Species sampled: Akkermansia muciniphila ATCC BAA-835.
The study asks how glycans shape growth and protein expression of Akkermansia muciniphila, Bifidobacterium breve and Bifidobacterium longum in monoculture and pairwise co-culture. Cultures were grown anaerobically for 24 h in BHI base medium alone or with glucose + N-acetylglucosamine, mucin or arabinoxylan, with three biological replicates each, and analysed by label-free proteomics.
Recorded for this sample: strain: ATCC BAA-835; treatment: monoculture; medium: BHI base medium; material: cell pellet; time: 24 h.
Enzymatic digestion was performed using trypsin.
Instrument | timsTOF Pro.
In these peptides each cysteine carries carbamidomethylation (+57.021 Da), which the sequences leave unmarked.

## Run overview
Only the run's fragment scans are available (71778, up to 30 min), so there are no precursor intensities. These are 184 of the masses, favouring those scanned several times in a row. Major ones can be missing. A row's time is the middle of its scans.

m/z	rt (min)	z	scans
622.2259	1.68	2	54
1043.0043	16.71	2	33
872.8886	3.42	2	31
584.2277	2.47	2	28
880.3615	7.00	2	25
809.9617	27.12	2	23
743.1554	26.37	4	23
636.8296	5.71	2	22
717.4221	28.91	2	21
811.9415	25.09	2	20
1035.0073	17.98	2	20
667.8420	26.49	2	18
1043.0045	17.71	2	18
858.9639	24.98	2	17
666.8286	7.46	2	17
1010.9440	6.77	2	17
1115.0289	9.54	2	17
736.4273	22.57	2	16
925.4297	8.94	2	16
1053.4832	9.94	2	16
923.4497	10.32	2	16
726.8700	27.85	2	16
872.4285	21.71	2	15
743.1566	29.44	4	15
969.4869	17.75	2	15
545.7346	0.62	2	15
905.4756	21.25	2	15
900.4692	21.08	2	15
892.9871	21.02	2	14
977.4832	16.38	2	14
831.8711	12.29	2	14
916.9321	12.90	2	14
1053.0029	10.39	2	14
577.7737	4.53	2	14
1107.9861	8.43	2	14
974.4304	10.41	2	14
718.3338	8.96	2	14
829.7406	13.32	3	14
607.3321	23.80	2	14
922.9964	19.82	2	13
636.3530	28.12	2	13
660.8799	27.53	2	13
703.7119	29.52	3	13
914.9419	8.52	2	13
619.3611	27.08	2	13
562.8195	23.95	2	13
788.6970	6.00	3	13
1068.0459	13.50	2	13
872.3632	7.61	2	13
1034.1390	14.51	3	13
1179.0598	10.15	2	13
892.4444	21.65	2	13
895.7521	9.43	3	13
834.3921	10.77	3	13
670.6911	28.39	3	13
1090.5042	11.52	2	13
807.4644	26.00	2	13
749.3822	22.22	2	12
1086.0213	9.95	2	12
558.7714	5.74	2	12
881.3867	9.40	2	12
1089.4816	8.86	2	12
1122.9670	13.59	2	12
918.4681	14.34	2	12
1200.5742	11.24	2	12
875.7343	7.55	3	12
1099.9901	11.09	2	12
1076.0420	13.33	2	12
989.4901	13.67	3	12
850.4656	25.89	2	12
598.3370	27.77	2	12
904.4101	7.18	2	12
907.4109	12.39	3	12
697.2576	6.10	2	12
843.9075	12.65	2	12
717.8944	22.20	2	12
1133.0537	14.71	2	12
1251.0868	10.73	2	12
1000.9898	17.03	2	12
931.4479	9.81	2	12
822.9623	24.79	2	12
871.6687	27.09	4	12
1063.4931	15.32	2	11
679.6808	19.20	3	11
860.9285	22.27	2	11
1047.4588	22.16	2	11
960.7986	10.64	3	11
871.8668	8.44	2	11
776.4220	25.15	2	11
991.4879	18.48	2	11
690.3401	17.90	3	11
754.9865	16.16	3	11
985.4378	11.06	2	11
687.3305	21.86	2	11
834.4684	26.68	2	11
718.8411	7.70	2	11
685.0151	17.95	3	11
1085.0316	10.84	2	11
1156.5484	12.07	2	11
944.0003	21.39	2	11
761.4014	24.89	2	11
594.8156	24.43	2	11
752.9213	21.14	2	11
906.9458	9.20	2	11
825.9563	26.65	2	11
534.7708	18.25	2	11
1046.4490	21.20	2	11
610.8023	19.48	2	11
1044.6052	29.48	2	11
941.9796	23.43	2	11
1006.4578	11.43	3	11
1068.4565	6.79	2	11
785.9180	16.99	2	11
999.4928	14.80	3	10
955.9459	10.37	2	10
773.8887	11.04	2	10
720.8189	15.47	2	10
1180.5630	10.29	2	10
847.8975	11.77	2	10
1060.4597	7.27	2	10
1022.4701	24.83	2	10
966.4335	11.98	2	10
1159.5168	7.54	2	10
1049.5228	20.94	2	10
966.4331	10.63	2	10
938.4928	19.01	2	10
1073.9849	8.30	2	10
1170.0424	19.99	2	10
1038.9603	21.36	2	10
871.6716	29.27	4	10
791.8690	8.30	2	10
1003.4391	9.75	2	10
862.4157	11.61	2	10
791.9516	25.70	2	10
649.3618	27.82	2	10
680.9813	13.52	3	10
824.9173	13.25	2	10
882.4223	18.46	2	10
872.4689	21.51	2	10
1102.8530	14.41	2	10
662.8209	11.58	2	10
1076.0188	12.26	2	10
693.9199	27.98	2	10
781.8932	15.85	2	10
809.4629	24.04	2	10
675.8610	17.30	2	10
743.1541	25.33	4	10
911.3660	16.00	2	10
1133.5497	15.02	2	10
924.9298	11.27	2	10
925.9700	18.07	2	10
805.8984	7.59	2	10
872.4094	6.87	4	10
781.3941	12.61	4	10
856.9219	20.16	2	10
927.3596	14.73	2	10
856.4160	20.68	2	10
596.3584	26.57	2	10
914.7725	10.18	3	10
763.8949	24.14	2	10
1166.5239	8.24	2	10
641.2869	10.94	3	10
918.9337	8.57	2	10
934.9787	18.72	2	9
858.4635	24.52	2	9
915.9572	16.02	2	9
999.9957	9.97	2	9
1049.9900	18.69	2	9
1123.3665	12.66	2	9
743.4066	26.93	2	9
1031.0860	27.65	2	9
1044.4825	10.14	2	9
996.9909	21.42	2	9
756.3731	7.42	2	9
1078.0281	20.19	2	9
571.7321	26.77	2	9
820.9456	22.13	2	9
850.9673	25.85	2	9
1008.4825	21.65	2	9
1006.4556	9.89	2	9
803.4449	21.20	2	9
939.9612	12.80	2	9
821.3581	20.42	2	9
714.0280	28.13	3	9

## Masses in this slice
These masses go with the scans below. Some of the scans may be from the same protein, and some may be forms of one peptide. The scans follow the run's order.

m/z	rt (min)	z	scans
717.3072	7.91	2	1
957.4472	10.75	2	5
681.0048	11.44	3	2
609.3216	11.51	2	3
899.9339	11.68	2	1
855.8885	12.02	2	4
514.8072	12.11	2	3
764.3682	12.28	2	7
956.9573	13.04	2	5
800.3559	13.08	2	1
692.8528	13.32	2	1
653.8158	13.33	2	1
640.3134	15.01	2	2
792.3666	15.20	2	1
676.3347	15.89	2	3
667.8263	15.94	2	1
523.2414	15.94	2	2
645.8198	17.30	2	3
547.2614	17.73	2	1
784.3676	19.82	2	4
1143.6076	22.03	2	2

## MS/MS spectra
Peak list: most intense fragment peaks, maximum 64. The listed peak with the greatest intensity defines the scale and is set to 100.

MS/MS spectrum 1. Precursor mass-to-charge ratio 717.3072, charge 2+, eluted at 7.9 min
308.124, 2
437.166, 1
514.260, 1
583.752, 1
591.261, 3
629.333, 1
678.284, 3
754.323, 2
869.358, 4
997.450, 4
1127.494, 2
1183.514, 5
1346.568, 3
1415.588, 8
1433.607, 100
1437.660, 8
Peak identities:
591.261,y5
754.323,y6
869.358,y7
997.450,y8
1183.514,y10
1346.568,y11
308.124,b3
437.166,b4
583.752,y10-17^2+
1433.607,p
ID: SYGEKDYNNMGR 99%
Protein: Uncharacterized protein (Amuc_1599, B2ULN2)

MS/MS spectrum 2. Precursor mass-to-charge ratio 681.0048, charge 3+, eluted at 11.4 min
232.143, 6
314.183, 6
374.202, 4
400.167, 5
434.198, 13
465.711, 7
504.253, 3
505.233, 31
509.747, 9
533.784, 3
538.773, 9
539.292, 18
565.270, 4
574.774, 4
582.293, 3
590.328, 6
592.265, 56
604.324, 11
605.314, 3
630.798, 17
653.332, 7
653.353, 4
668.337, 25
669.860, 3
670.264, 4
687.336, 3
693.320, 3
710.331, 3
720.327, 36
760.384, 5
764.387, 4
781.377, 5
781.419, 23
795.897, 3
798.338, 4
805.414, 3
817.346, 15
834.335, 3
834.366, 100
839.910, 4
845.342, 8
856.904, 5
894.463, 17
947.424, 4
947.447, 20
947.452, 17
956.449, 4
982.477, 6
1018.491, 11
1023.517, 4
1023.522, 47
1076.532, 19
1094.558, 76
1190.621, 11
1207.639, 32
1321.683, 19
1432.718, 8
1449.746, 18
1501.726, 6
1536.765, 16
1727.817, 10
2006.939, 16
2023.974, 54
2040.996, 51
Peak identities:
232.143,y2
434.198,y4
505.233,y5
592.265,y6
720.327,y7
834.366,y8
947.452,y9
1018.491,y10
509.747,y10^2+
630.798,y12^2+
687.336,y13^2+
1727.817,y16
314.183,b3
539.292,b5
668.337,b6
781.419,b7
1023.522,b9
1094.558,b10
1207.639,b11
604.324,b11^2+
1321.683,b12
1449.746,b13
1536.765,b14
817.346,y8-17
465.711,y9-17^2+
565.270,y11-17^2+
764.387,b7-17
1076.532,b10-18
538.773,b10-18^2+
1190.621,b11-17
1432.718,b13-17
760.384,b14-17^2+
795.897,b15-17^2+
2040.996,p
ID: KNAPQEINQAINQSASDGR 99%
Protein: Uncharacterized protein (Amuc_1599, B2ULN2)

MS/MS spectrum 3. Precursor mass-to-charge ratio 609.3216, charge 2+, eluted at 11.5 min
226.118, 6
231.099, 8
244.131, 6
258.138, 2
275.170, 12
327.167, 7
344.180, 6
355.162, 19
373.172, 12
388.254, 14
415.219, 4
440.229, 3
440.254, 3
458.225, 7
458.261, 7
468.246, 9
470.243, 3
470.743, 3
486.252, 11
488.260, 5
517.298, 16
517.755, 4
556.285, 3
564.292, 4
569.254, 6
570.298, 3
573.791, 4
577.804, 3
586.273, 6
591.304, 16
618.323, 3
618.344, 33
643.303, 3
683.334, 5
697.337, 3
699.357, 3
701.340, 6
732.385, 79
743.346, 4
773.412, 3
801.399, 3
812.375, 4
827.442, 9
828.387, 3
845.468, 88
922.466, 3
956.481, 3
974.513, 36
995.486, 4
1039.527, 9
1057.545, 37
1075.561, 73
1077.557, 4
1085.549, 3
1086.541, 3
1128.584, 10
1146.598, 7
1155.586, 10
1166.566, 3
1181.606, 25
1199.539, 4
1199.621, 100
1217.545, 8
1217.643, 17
Peak identities:
275.170,y2
388.254,y3
517.298,y4
618.344,y5
732.385,y6
845.468,y7
974.513,y8
1075.561,y9
1146.598,y10
244.131,b3
373.172,b4
486.252,b5
701.340,b7
1057.545,y9-18
1128.584,y10-18
226.118,b3-18
355.162,b4-18
468.246,b5-18
683.334,b7-18
812.375,b8-18
458.261,a5
231.099,TE internal
344.180,TEL internal
415.219,ATEL internal
458.225,TELN internal
ID: AATELNTELQK 99%
Protein: Uncharacterized protein (Amuc_1599, B2ULN2)

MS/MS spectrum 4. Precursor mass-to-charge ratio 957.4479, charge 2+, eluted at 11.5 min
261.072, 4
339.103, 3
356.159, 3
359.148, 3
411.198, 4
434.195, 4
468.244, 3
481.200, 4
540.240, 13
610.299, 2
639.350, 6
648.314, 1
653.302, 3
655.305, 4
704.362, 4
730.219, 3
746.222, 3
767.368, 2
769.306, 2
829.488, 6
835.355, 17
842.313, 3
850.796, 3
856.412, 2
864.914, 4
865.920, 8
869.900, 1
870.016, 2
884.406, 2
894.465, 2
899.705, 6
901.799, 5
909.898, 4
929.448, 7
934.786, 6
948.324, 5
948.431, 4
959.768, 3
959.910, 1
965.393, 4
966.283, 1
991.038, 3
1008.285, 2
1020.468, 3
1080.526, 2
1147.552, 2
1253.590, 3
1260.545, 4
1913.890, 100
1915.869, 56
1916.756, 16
Peak identities:
434.195,y4
835.355,y8
948.431,y9
1147.552,y11
864.914,y16^2+
411.198,b4
540.240,b5
767.368,b7
856.412,y16-17^2+
1913.890,p
ID: NAPQEINQAIN(deam)QSASDGR 70%; alternatively NAPQEINQAINQ(deam)SASDGR 10%; alternatively something else 20%
Protein: Uncharacterized protein (Amuc_1599, B2ULN2)

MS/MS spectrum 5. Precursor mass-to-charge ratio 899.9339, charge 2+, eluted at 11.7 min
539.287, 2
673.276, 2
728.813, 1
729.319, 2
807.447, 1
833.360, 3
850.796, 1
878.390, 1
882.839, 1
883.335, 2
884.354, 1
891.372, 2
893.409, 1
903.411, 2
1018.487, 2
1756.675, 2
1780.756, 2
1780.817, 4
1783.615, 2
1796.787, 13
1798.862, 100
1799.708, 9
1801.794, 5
Peak identities:
1018.487,y10
539.287,b5
1798.862,p
ID: APQEINQAINQSASDGR 60%; alternatively something else 40%
Protein: Uncharacterized protein (Amuc_1599, B2ULN2), if the peptide is right

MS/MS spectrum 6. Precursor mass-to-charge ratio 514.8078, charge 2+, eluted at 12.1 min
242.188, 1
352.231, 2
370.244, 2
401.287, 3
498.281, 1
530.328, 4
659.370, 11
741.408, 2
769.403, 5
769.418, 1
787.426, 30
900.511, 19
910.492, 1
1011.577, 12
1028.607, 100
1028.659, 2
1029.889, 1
Peak identities:
401.287,y3
530.328,y4
659.370,y5
787.426,y6
900.511,y7
242.188,b2
370.244,b3
741.408,b6
769.418,y6-18
352.231,b3-18
1028.607,p
ID: KLQEELLR 60%; alternatively KIQEELLR 35%
Protein: Uncharacterized protein (Amuc_1599, B2ULN2)

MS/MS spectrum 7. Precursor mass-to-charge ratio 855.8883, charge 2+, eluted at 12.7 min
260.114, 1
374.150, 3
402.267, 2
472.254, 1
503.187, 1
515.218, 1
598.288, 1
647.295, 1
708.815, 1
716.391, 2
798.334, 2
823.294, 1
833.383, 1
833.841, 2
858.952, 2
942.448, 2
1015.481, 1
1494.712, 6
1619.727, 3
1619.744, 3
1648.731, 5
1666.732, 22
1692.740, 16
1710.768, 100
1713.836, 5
Peak identities: no assignments
ID: no confident match

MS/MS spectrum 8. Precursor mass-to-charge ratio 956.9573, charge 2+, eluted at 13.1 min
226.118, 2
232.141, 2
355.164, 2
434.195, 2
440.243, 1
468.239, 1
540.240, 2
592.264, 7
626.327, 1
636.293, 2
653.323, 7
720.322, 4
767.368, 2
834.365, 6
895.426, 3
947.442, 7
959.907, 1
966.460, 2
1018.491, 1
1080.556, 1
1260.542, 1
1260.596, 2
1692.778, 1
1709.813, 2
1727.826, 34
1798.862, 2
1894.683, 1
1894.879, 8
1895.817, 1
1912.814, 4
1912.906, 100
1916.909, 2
Compared with scan 2, this peptide measures about 128.09 Da lighter. Recurring here: scan 2's y2, y4, y6, y7, y8, y9, y10 and y16. Shifted by that mass: scan 2's b6 to 540.240 (b5 here), b7 to 653.323 (b6 here), b9 to 895.426 (b8 here), b10 to 966.460 (b9 here).
Peak identities:
232.141,y2
434.195,y4
592.264,y6
720.322,y7
834.365,y8
947.442,y9
1018.491,y10
1260.596,y12
1727.826,y16
1798.862,y17
540.240,b5
653.323,b6
767.368,b7
895.426,b8
966.460,b9
1709.813,y16-18
636.293,b6-17
1912.906,p
226.118,PQ internal
ID: NAPQEINQAINQSASDGR 99%
Protein: Uncharacterized protein (Amuc_1599, B2ULN2)

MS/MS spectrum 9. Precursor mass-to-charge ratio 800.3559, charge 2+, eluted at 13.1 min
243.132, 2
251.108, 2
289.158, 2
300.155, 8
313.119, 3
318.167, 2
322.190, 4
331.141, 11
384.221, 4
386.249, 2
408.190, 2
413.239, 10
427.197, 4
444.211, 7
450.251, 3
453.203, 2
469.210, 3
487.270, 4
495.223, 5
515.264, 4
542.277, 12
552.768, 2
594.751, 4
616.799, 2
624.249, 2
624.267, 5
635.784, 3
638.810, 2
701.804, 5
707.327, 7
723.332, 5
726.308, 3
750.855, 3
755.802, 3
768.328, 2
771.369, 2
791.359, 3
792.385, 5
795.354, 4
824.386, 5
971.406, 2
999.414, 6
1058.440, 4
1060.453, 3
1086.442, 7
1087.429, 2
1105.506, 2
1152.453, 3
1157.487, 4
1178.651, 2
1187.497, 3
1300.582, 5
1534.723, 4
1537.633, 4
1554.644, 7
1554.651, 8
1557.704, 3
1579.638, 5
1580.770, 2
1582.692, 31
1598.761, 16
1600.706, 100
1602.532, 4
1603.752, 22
Peak identities:
408.190,y3
495.223,y4
624.267,y5
723.332,y6
824.386,y7
971.406,y8
1058.440,y9
1187.497,y10
1300.582,y11
707.327,y12^2+
300.155,b3
413.239,b4
542.277,b5
1105.506,b10
791.359,p-18^2+
ID: ADLLESM(ox)TVESM(ox)NK 90%
Protein: Uncharacterized protein (Amuc_1599, B2ULN2)
Another precursor seems to contribute: QAMLASGM(ox)SEEQFR/2 at m/z 800.86, with y2 322.190, b3 331.141, b5 515.264, y8 999.414, y10 1157.487

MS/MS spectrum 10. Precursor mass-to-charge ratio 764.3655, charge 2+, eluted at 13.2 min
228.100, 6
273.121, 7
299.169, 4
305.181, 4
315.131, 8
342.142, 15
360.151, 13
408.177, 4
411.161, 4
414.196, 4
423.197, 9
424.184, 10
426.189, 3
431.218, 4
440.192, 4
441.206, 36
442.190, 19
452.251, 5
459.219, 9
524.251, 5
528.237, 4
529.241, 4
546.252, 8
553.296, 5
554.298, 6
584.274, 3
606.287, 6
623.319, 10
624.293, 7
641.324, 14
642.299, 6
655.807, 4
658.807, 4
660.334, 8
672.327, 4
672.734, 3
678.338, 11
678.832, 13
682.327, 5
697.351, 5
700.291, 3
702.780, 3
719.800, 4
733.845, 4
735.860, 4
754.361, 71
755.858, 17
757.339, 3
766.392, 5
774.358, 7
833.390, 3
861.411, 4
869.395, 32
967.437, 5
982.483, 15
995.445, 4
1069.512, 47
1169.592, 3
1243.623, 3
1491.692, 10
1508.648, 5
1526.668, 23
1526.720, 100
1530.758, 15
Peak identities:
982.483,y9
1069.512,y10
360.151,b3
459.219,b4
546.252,b5
342.142,b3-18
441.206,b4-18
442.190,b4-17
528.237,b5-18
755.858,p-17^2+
ID: (pyro)-QTFVSVDGKSYGEK 25%; alternatively something else 75%
Protein: Uncharacterized protein (Amuc_1599, B2ULN2), if the peptide is right

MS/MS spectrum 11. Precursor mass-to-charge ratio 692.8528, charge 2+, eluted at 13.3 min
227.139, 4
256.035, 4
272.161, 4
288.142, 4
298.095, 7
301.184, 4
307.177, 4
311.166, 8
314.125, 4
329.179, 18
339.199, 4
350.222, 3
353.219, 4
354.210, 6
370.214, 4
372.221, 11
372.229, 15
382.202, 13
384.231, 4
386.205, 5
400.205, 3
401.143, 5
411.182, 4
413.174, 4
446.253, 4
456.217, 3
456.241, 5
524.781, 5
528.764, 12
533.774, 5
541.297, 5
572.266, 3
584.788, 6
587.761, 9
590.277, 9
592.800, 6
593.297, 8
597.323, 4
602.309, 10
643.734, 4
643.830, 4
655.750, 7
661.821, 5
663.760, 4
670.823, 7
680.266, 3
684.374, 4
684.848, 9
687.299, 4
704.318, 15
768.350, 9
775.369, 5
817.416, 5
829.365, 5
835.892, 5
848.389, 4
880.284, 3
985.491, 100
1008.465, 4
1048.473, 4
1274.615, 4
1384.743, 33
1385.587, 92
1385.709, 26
Peak identities:
590.277,y6
704.318,y7
817.416,y8
985.491,y10
528.764,y11^2+
592.800,y13^2+
272.161,b3
329.179,b4
386.205,y4-18
572.266,y6-18
687.299,y7-17
400.205,y8-18^2+
311.166,b4-18
382.202,b5-18
301.184,a4
353.219,APAL internal
593.297,y13^2+ M+1
ID: SLAGAPALNADADAK 99%
Protein: Uncharacterized protein (Amuc_1599, B2ULN2)

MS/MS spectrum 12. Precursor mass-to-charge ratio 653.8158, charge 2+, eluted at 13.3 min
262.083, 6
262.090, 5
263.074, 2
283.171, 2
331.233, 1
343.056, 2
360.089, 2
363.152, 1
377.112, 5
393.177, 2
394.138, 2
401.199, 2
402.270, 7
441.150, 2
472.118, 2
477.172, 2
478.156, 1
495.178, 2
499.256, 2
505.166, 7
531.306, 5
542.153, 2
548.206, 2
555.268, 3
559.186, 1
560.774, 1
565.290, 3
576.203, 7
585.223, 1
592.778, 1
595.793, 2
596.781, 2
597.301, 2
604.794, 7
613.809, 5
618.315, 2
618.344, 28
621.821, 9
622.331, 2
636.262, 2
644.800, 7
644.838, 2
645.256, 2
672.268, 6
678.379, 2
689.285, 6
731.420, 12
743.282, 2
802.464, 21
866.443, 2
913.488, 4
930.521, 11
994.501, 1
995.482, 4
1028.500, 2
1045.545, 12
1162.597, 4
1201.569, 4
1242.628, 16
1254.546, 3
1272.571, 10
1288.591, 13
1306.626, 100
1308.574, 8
Peak identities:
331.233,y3
402.270,y4
531.306,y5
618.344,y6
731.420,y7
802.464,y8
930.521,y9
1045.545,y10
596.781,y11^2+
262.083,b2
377.112,b3
505.166,b4
576.203,b5
689.285,b6
913.488,y9-17
1028.500,y10-17
360.089,b3-17
559.186,b5-17
672.268,b6-17
477.172,a4
548.206,a5
644.800,p-18^2+
1306.626,p
401.199,AISE internal
ID: NM(ox)DQAISEALAK 99%
Protein: Uncharacterized protein (Amuc_1599, B2ULN2)

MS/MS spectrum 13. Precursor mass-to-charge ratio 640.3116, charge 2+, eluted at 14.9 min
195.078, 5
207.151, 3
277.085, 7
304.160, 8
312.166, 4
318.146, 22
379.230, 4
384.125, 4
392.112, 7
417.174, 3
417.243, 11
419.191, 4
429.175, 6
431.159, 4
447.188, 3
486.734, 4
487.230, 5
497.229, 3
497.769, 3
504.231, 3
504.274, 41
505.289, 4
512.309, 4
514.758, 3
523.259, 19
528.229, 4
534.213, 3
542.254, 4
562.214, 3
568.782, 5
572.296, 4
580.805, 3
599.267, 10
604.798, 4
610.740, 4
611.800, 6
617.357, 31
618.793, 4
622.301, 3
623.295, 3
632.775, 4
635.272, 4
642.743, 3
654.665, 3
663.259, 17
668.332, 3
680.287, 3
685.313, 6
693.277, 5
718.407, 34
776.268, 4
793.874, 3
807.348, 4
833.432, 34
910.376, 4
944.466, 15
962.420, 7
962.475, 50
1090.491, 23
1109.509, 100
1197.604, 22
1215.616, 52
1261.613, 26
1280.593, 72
Peak identities:
304.160,y2
417.243,y3
504.274,y4
617.357,y5
718.407,y6
833.432,y7
962.475,y8
1109.509,y9
611.800,y10^2+
318.146,b3
447.188,b4
562.214,b5
663.259,b6
944.466,y8-18
429.175,b4-18
599.267,b6-64
419.191,a4
277.085,M(ox)E internal
392.112,M(ox)ED internal
ID: GLM(ox)EDTISLER 99%
Protein: Uncharacterized protein (Amuc_1599, B2ULN2)

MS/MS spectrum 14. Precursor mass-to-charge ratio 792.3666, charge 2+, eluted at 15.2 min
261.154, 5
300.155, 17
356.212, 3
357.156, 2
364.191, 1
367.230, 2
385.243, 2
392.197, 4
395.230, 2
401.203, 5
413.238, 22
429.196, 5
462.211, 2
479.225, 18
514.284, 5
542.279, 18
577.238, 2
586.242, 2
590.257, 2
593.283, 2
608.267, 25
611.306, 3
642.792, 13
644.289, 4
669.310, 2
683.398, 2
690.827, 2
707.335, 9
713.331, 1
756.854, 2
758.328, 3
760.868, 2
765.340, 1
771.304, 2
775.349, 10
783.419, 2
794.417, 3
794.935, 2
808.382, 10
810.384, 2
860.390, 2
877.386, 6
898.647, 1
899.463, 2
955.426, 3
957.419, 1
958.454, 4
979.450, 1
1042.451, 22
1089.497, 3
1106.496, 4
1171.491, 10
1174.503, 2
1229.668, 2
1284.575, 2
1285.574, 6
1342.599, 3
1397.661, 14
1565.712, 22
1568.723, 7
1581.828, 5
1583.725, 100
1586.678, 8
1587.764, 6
Relative to scan 9, this peptide measures about 15.98 Da lighter. Recurring here: scan 9's b3, b4 and b5. Moved by the same mass: that scan's y8 to 955.426, y9 to 1042.451, y11 to 1284.575.
Peak identities:
261.154,y2
392.197,y3
479.225,y4
608.267,y5
707.335,y6
808.382,y7
955.426,y8
1042.451,y9
1171.491,y10
586.242,y10^2+
1284.575,y11
642.792,y11^2+
1397.661,y12
756.854,y13^2+
300.155,b3
413.238,b4
542.279,b5
877.386,b8
590.257,y5-18
577.238,y10-18^2+
690.827,y12-17^2+
395.230,b4-18
611.306,b6-18
758.328,b7-18
958.454,b9-18
385.243,a4
514.284,a5
1583.725,p
ID: ADLLESM(ox)TVESMNK 99%
Protein: Uncharacterized protein (Amuc_1599, B2ULN2)

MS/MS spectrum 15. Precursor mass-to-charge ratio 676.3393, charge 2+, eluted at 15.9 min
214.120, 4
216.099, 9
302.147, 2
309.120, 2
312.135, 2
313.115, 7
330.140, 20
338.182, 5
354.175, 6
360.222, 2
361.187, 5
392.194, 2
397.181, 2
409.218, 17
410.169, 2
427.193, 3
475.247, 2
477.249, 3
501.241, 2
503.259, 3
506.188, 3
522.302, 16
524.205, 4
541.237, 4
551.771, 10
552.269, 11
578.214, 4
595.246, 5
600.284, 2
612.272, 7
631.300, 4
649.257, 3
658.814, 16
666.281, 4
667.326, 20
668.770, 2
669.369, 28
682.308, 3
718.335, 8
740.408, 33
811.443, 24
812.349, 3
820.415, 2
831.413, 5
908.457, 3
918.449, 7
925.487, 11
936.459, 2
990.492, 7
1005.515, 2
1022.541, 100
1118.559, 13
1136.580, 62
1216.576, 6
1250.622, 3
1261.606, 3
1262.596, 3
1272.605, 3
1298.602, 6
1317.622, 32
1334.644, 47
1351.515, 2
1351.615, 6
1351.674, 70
Peak identities:
338.182,y2
409.218,y3
522.302,y4
669.369,y5
740.408,y6
811.443,y7
925.487,y8
1022.541,y9
1136.580,y10
1250.622,y11
216.099,b2
330.140,b3
427.193,b4
541.237,b5
612.272,b6
392.194,y3-17
908.457,y8-17
1005.515,y9-17
503.259,y9-17^2+
313.115,b3-17
410.169,b4-17
524.205,b5-17
595.246,b6-17
666.281,b7-17
302.147,a3
1351.674,p
354.175,PNAA internal
397.181,NPNA internal
501.241,PNAAF internal
ID: TNNPNAAFLAYR 99%
Protein: Uncharacterized protein (Amuc_1599, B2ULN2)

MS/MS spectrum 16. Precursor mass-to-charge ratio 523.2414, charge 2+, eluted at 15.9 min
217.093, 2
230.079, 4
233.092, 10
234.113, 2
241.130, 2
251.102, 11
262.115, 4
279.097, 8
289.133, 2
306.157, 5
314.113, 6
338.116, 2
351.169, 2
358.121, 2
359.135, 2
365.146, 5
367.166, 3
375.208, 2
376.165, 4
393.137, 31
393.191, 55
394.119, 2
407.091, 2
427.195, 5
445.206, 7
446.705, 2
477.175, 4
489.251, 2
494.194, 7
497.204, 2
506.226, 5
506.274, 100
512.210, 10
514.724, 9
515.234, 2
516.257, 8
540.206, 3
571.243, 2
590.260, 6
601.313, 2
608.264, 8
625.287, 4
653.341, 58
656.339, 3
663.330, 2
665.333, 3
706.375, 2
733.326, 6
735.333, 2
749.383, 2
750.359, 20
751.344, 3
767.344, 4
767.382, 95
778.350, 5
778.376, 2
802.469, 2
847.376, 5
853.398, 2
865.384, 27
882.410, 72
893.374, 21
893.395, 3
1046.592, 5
Peak identities:
306.157,y2
393.191,y3
506.274,y4
653.341,y5
767.382,y6
882.410,y7
279.097,b2
393.137,b3
540.206,b4
289.133,y2-17
376.165,y3-17
489.251,y4-17
749.383,y6-18
750.359,y6-17
865.384,y7-17
251.102,a2
365.146,a3
512.210,a4
514.724,p-17^2+
262.115,NF internal
ID: YDNFISMR 99%
Protein: Uncharacterized protein (Amuc_1599, B2ULN2)

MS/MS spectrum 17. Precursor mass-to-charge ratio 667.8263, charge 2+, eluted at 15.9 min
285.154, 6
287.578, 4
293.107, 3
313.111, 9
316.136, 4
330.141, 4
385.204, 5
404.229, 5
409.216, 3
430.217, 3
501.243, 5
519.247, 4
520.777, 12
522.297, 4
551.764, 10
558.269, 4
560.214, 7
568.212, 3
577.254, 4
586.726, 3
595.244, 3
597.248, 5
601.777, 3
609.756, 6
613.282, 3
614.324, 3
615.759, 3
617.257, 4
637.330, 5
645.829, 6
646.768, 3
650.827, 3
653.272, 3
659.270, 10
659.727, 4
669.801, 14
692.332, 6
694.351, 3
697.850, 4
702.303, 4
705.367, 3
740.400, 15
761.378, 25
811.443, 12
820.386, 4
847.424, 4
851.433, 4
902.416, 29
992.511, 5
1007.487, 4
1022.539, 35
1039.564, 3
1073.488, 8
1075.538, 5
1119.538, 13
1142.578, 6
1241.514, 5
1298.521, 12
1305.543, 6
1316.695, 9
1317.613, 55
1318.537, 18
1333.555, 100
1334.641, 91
Relative to scan 15, this peptide measures about 17.03 Da lighter. Recurring here: scan 15's y3, y4, y6, y7 and y9. Moved by the same mass: scan 15's b3 to 313.111, b6 to 595.244, y10 to 1119.538.
Peak identities:
409.216,y3
522.297,y4
740.400,y6
811.443,y7
1022.539,y9
1119.538,y10
313.111,b3
595.244,b6
551.764,y10-17^2+
1334.641,p
ID: TNN(-nh3)PNAAFLAYR 55%; alternatively TN(-nh3)NPNAAFLAYR 10%; alternatively something else 35%
Protein: Uncharacterized protein (Amuc_1599, B2ULN2), if the peptide is right

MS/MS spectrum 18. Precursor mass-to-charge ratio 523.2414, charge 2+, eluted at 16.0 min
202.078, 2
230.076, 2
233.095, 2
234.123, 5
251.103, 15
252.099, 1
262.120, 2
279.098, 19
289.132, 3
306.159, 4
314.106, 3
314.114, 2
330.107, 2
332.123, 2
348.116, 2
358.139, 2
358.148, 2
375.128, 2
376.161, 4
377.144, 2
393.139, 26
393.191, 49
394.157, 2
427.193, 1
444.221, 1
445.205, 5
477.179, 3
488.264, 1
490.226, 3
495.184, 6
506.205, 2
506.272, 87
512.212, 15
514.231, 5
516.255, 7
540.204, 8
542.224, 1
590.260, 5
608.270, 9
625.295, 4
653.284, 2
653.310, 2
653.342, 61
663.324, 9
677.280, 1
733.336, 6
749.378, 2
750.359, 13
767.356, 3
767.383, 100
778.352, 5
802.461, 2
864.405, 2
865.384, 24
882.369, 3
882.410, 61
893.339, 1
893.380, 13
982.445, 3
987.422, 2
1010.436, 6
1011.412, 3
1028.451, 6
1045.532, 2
Same precursor as scan 16 and at about the same time. The peaks in common include that scan's b3, b4, y2, y3, y4, y5, y6 and y7.
Peak identities:
306.159,y2
393.191,y3
506.272,y4
653.342,y5
767.383,y6
882.410,y7
279.098,b2
393.139,b3
540.204,b4
653.284,b5
289.132,y2-17
376.161,y3-17
488.264,y4-18
749.378,y6-18
750.359,y6-17
864.405,y7-18
865.384,y7-17
375.128,b3-18
251.103,a2
512.212,a4
625.295,a5
514.231,p-18^2+
230.076,DN internal
377.144,DNF internal
490.226,DNFI internal
ID: YDNFISMR 99%
Protein: Uncharacterized protein (Amuc_1599, B2ULN2)

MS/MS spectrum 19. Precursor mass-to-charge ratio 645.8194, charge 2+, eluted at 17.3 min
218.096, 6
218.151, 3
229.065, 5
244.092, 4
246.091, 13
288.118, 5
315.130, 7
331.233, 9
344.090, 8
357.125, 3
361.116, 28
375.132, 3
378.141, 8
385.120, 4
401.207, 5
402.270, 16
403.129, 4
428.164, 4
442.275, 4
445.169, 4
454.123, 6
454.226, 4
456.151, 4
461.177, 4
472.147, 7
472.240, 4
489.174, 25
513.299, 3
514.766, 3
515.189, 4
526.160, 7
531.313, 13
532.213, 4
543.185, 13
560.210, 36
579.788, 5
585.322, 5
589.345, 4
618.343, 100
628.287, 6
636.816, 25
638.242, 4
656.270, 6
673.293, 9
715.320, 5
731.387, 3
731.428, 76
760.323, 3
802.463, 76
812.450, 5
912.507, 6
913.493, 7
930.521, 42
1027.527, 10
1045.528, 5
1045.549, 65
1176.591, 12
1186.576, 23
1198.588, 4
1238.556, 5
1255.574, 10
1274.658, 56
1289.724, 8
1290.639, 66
Against scan 12, this peptide measures about 15.99 Da lighter. The peaks in common include scan 12's y3, y4, y5, y6, y7, y8, y9 and y10. Shifted by that mass: scan 12's b2 to 246.091, b3 to 361.116, b4 to 489.174, b5 to 560.210, b6 to 673.293.
Peak identities:
218.151,y2
331.233,y3
402.270,y4
531.313,y5
618.343,y6
731.428,y7
802.463,y8
930.521,y9
1045.549,y10
1176.591,y11
246.091,b2
361.116,b3
489.174,b4
560.210,b5
673.293,b6
760.323,b7
513.299,y5-18
912.507,y9-18
913.493,y9-17
514.766,y10-17^2+
579.788,y11-18^2+
229.065,b2-17
344.090,b3-17
472.147,b4-17
543.185,b5-17
656.270,b6-17
218.096,a2
461.177,a4
532.213,a5
636.816,p-18^2+
1290.639,p
244.092,DQ internal
288.118,SEA internal
315.130,DQA internal
375.132,MDQ internal
ID: NMDQAISEALAK 99%
Protein: Uncharacterized protein (Amuc_1599, B2ULN2)

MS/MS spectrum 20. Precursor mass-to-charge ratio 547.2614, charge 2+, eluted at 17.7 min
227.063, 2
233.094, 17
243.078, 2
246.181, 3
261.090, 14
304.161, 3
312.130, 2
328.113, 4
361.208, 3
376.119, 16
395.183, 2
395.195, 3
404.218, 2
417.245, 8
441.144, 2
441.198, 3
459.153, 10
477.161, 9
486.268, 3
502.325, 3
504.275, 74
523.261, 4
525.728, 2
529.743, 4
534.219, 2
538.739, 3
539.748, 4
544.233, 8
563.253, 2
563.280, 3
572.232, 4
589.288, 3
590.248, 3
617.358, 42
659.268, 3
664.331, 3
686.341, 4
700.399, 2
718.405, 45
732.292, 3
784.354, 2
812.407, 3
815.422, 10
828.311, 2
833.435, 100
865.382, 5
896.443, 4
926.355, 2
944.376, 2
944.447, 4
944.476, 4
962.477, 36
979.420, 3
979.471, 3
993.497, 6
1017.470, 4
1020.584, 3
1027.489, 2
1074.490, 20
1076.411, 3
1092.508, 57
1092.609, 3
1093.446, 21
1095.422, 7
Relative to scan 13, the neutral mass is about 186.10 Da lighter. Recurring here: that scan's y2, y3, y4, y5, y6, y7 and y8. Shifted by that mass: that scan's b4 to 261.090 (b2 here), b5 to 376.119 (b3 here), b6 to 477.161 (b4 here).
Peak identities:
304.161,y2
417.245,y3
504.275,y4
617.358,y5
718.405,y6
833.435,y7
962.477,y8
261.090,b2
376.119,b3
477.161,b4
590.248,b5
486.268,y4-18
700.399,y6-18
815.422,y7-18
243.078,b2-18
459.153,b4-18
572.232,b5-18
659.268,b6-18
233.094,a2
ID: MEDTISLER 99%
Protein: Uncharacterized protein (Amuc_1599, B2ULN2)

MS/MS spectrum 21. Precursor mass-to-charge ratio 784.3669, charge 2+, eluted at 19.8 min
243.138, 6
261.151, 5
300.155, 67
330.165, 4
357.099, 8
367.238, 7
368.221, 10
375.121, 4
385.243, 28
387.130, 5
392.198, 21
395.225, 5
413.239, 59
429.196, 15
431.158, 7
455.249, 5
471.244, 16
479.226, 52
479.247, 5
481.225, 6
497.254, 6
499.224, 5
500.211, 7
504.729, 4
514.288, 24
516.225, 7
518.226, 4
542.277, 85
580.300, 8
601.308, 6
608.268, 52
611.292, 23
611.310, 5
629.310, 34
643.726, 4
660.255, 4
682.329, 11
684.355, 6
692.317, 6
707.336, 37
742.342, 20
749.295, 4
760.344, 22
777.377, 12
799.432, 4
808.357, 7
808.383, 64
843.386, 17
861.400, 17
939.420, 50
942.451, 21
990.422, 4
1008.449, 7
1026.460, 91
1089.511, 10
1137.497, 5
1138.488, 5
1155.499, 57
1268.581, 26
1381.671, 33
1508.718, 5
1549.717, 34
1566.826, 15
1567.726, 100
Compared with scan 14, this peptide measures about 16.00 Da lighter. Shared peaks include scan 14's b4, b5, y2, y3, y4, y5, y6 and y7. Moved by the same mass: scan 14's b8 to 861.400, y8 to 939.420, y9 to 1026.460, y10 to 1155.499, y11 to 1268.581.
Peak identities:
261.151,y2
392.198,y3
479.226,y4
608.268,y5
707.336,y6
808.383,y7
939.420,y8
1026.460,y9
1155.499,y10
1268.581,y11
1381.671,y12
300.155,b3
413.239,b4
542.277,b5
629.310,b6
760.344,b7
861.400,b8
1089.511,b10
1008.449,y9-18
504.729,y9-18^2+
1137.497,y10-18
1138.488,y10-17
682.329,y12-18^2+
395.225,b4-18
611.310,b6-18
742.342,b7-18
843.386,b8-18
942.451,b9-18
385.243,a4
514.288,a5
1567.726,p
330.165,LES internal
471.244,DLLE internal
ID: ADLLESMTVESMNK 99%
Protein: Uncharacterized protein (Amuc_1599, B2ULN2)

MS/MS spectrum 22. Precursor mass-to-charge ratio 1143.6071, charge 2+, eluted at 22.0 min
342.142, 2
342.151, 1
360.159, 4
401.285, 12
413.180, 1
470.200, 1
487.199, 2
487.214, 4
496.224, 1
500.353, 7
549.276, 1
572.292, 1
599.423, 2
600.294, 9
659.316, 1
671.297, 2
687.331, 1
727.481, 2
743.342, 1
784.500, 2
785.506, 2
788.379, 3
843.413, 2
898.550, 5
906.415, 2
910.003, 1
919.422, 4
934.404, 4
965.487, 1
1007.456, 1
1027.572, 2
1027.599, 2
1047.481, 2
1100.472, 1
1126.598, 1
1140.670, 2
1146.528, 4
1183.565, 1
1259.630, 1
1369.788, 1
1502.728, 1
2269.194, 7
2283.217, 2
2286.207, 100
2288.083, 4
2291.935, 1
Peak identities:
401.285,y3
500.353,y4
599.423,y5
727.481,y6
784.500,y7
898.550,y8
1027.599,y9
1140.670,y10
487.214,b5
600.294,b6
687.331,b7
788.379,b8
919.422,b9
1047.481,b10
1146.528,b11
1259.630,b12
1502.728,b14
2286.207,p
ID: TGAEQISTMQVLENGQVVLIR 99%
Protein: Uncharacterized protein (Amuc_1599, B2ULN2)

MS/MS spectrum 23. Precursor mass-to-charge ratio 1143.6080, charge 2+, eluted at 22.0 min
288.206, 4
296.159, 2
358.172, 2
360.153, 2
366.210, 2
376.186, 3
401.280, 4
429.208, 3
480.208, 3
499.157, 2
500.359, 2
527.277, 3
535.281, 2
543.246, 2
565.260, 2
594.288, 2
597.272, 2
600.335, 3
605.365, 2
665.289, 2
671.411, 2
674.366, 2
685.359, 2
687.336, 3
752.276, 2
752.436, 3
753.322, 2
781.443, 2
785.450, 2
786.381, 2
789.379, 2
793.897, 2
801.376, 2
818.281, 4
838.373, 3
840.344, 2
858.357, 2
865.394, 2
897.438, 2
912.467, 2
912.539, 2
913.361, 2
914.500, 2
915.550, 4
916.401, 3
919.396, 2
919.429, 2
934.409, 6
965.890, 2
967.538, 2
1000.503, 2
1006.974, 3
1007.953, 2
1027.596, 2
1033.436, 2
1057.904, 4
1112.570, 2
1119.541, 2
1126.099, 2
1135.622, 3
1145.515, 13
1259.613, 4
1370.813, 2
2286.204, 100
Same precursor as scan 22 and at about the same time. The peaks in common include scan 22's b7, b9, y4 and y9.
Peak identities:
288.206,y2
500.359,y4
1027.596,y9
687.336,b7
919.429,b9
ID: TGAEQISTMQVLENGQVVLIR 90%
Protein: Uncharacterized protein (Amuc_1599, B2ULN2)

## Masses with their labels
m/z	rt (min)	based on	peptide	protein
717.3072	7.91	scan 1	SYGEKDYNNMGR	Uncharacterized protein (B2ULN2)
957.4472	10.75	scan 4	NAPQEINQAIN(deam)QSASDGR (site uncertain)	Uncharacterized protein (B2ULN2)
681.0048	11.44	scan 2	KNAPQEINQAINQSASDGR	Uncharacterized protein (B2ULN2)
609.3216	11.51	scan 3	AATELNTELQK	Uncharacterized protein (B2ULN2)
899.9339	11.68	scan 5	APQEINQAINQSASDGR (uncertain)	Uncharacterized protein (B2ULN2), if the peptide is right
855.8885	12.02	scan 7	unknown	-
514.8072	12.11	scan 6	KLQEELLR (I or L uncertain)	Uncharacterized protein (B2ULN2)
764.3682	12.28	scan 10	(pyro)-QTFVSVDGKSYGEK (only a guess)	Uncharacterized protein (B2ULN2), if the peptide is right
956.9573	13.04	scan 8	NAPQEINQAINQSASDGR	Uncharacterized protein (B2ULN2)
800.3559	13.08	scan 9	ADLLESM(ox)TVESM(ox)NK	Uncharacterized protein (B2ULN2)
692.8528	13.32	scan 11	SLAGAPALNADADAK	Uncharacterized protein (B2ULN2)
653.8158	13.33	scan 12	NM(ox)DQAISEALAK	Uncharacterized protein (B2ULN2)
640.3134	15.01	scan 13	GLM(ox)EDTISLER	Uncharacterized protein (B2ULN2)
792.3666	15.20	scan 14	ADLLESM(ox)TVESMNK	Uncharacterized protein (B2ULN2)
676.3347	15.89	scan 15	TNNPNAAFLAYR	Uncharacterized protein (B2ULN2)
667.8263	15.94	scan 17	TNN(-nh3)PNAAFLAYR (uncertain)	Uncharacterized protein (B2ULN2), if the peptide is right
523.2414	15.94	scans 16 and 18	YDNFISMR	Uncharacterized protein (B2ULN2)
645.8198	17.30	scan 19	NMDQAISEALAK	Uncharacterized protein (B2ULN2)
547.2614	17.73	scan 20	MEDTISLER	Uncharacterized protein (B2ULN2)
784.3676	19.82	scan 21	ADLLESMTVESMNK	Uncharacterized protein (B2ULN2)
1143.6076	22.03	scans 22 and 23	TGAEQISTMQVLENGQVVLIR	Uncharacterized protein (B2ULN2)

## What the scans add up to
- Scans 1, 2, 3, 4, 6, 8, 9, 11, 12, 13, 14, 15, 16, 18, 19, 20, 21, 22 and 23: 13 peptides of Uncharacterized protein (Amuc_1599, B2ULN2). These scans cover residues 50-61, 97-108, 149-156, 162-180, 294-305, 323-341, 351-365, 374-394 and 415-439 of its 591 residues. Scans 5, 10 and 17 may belong here too.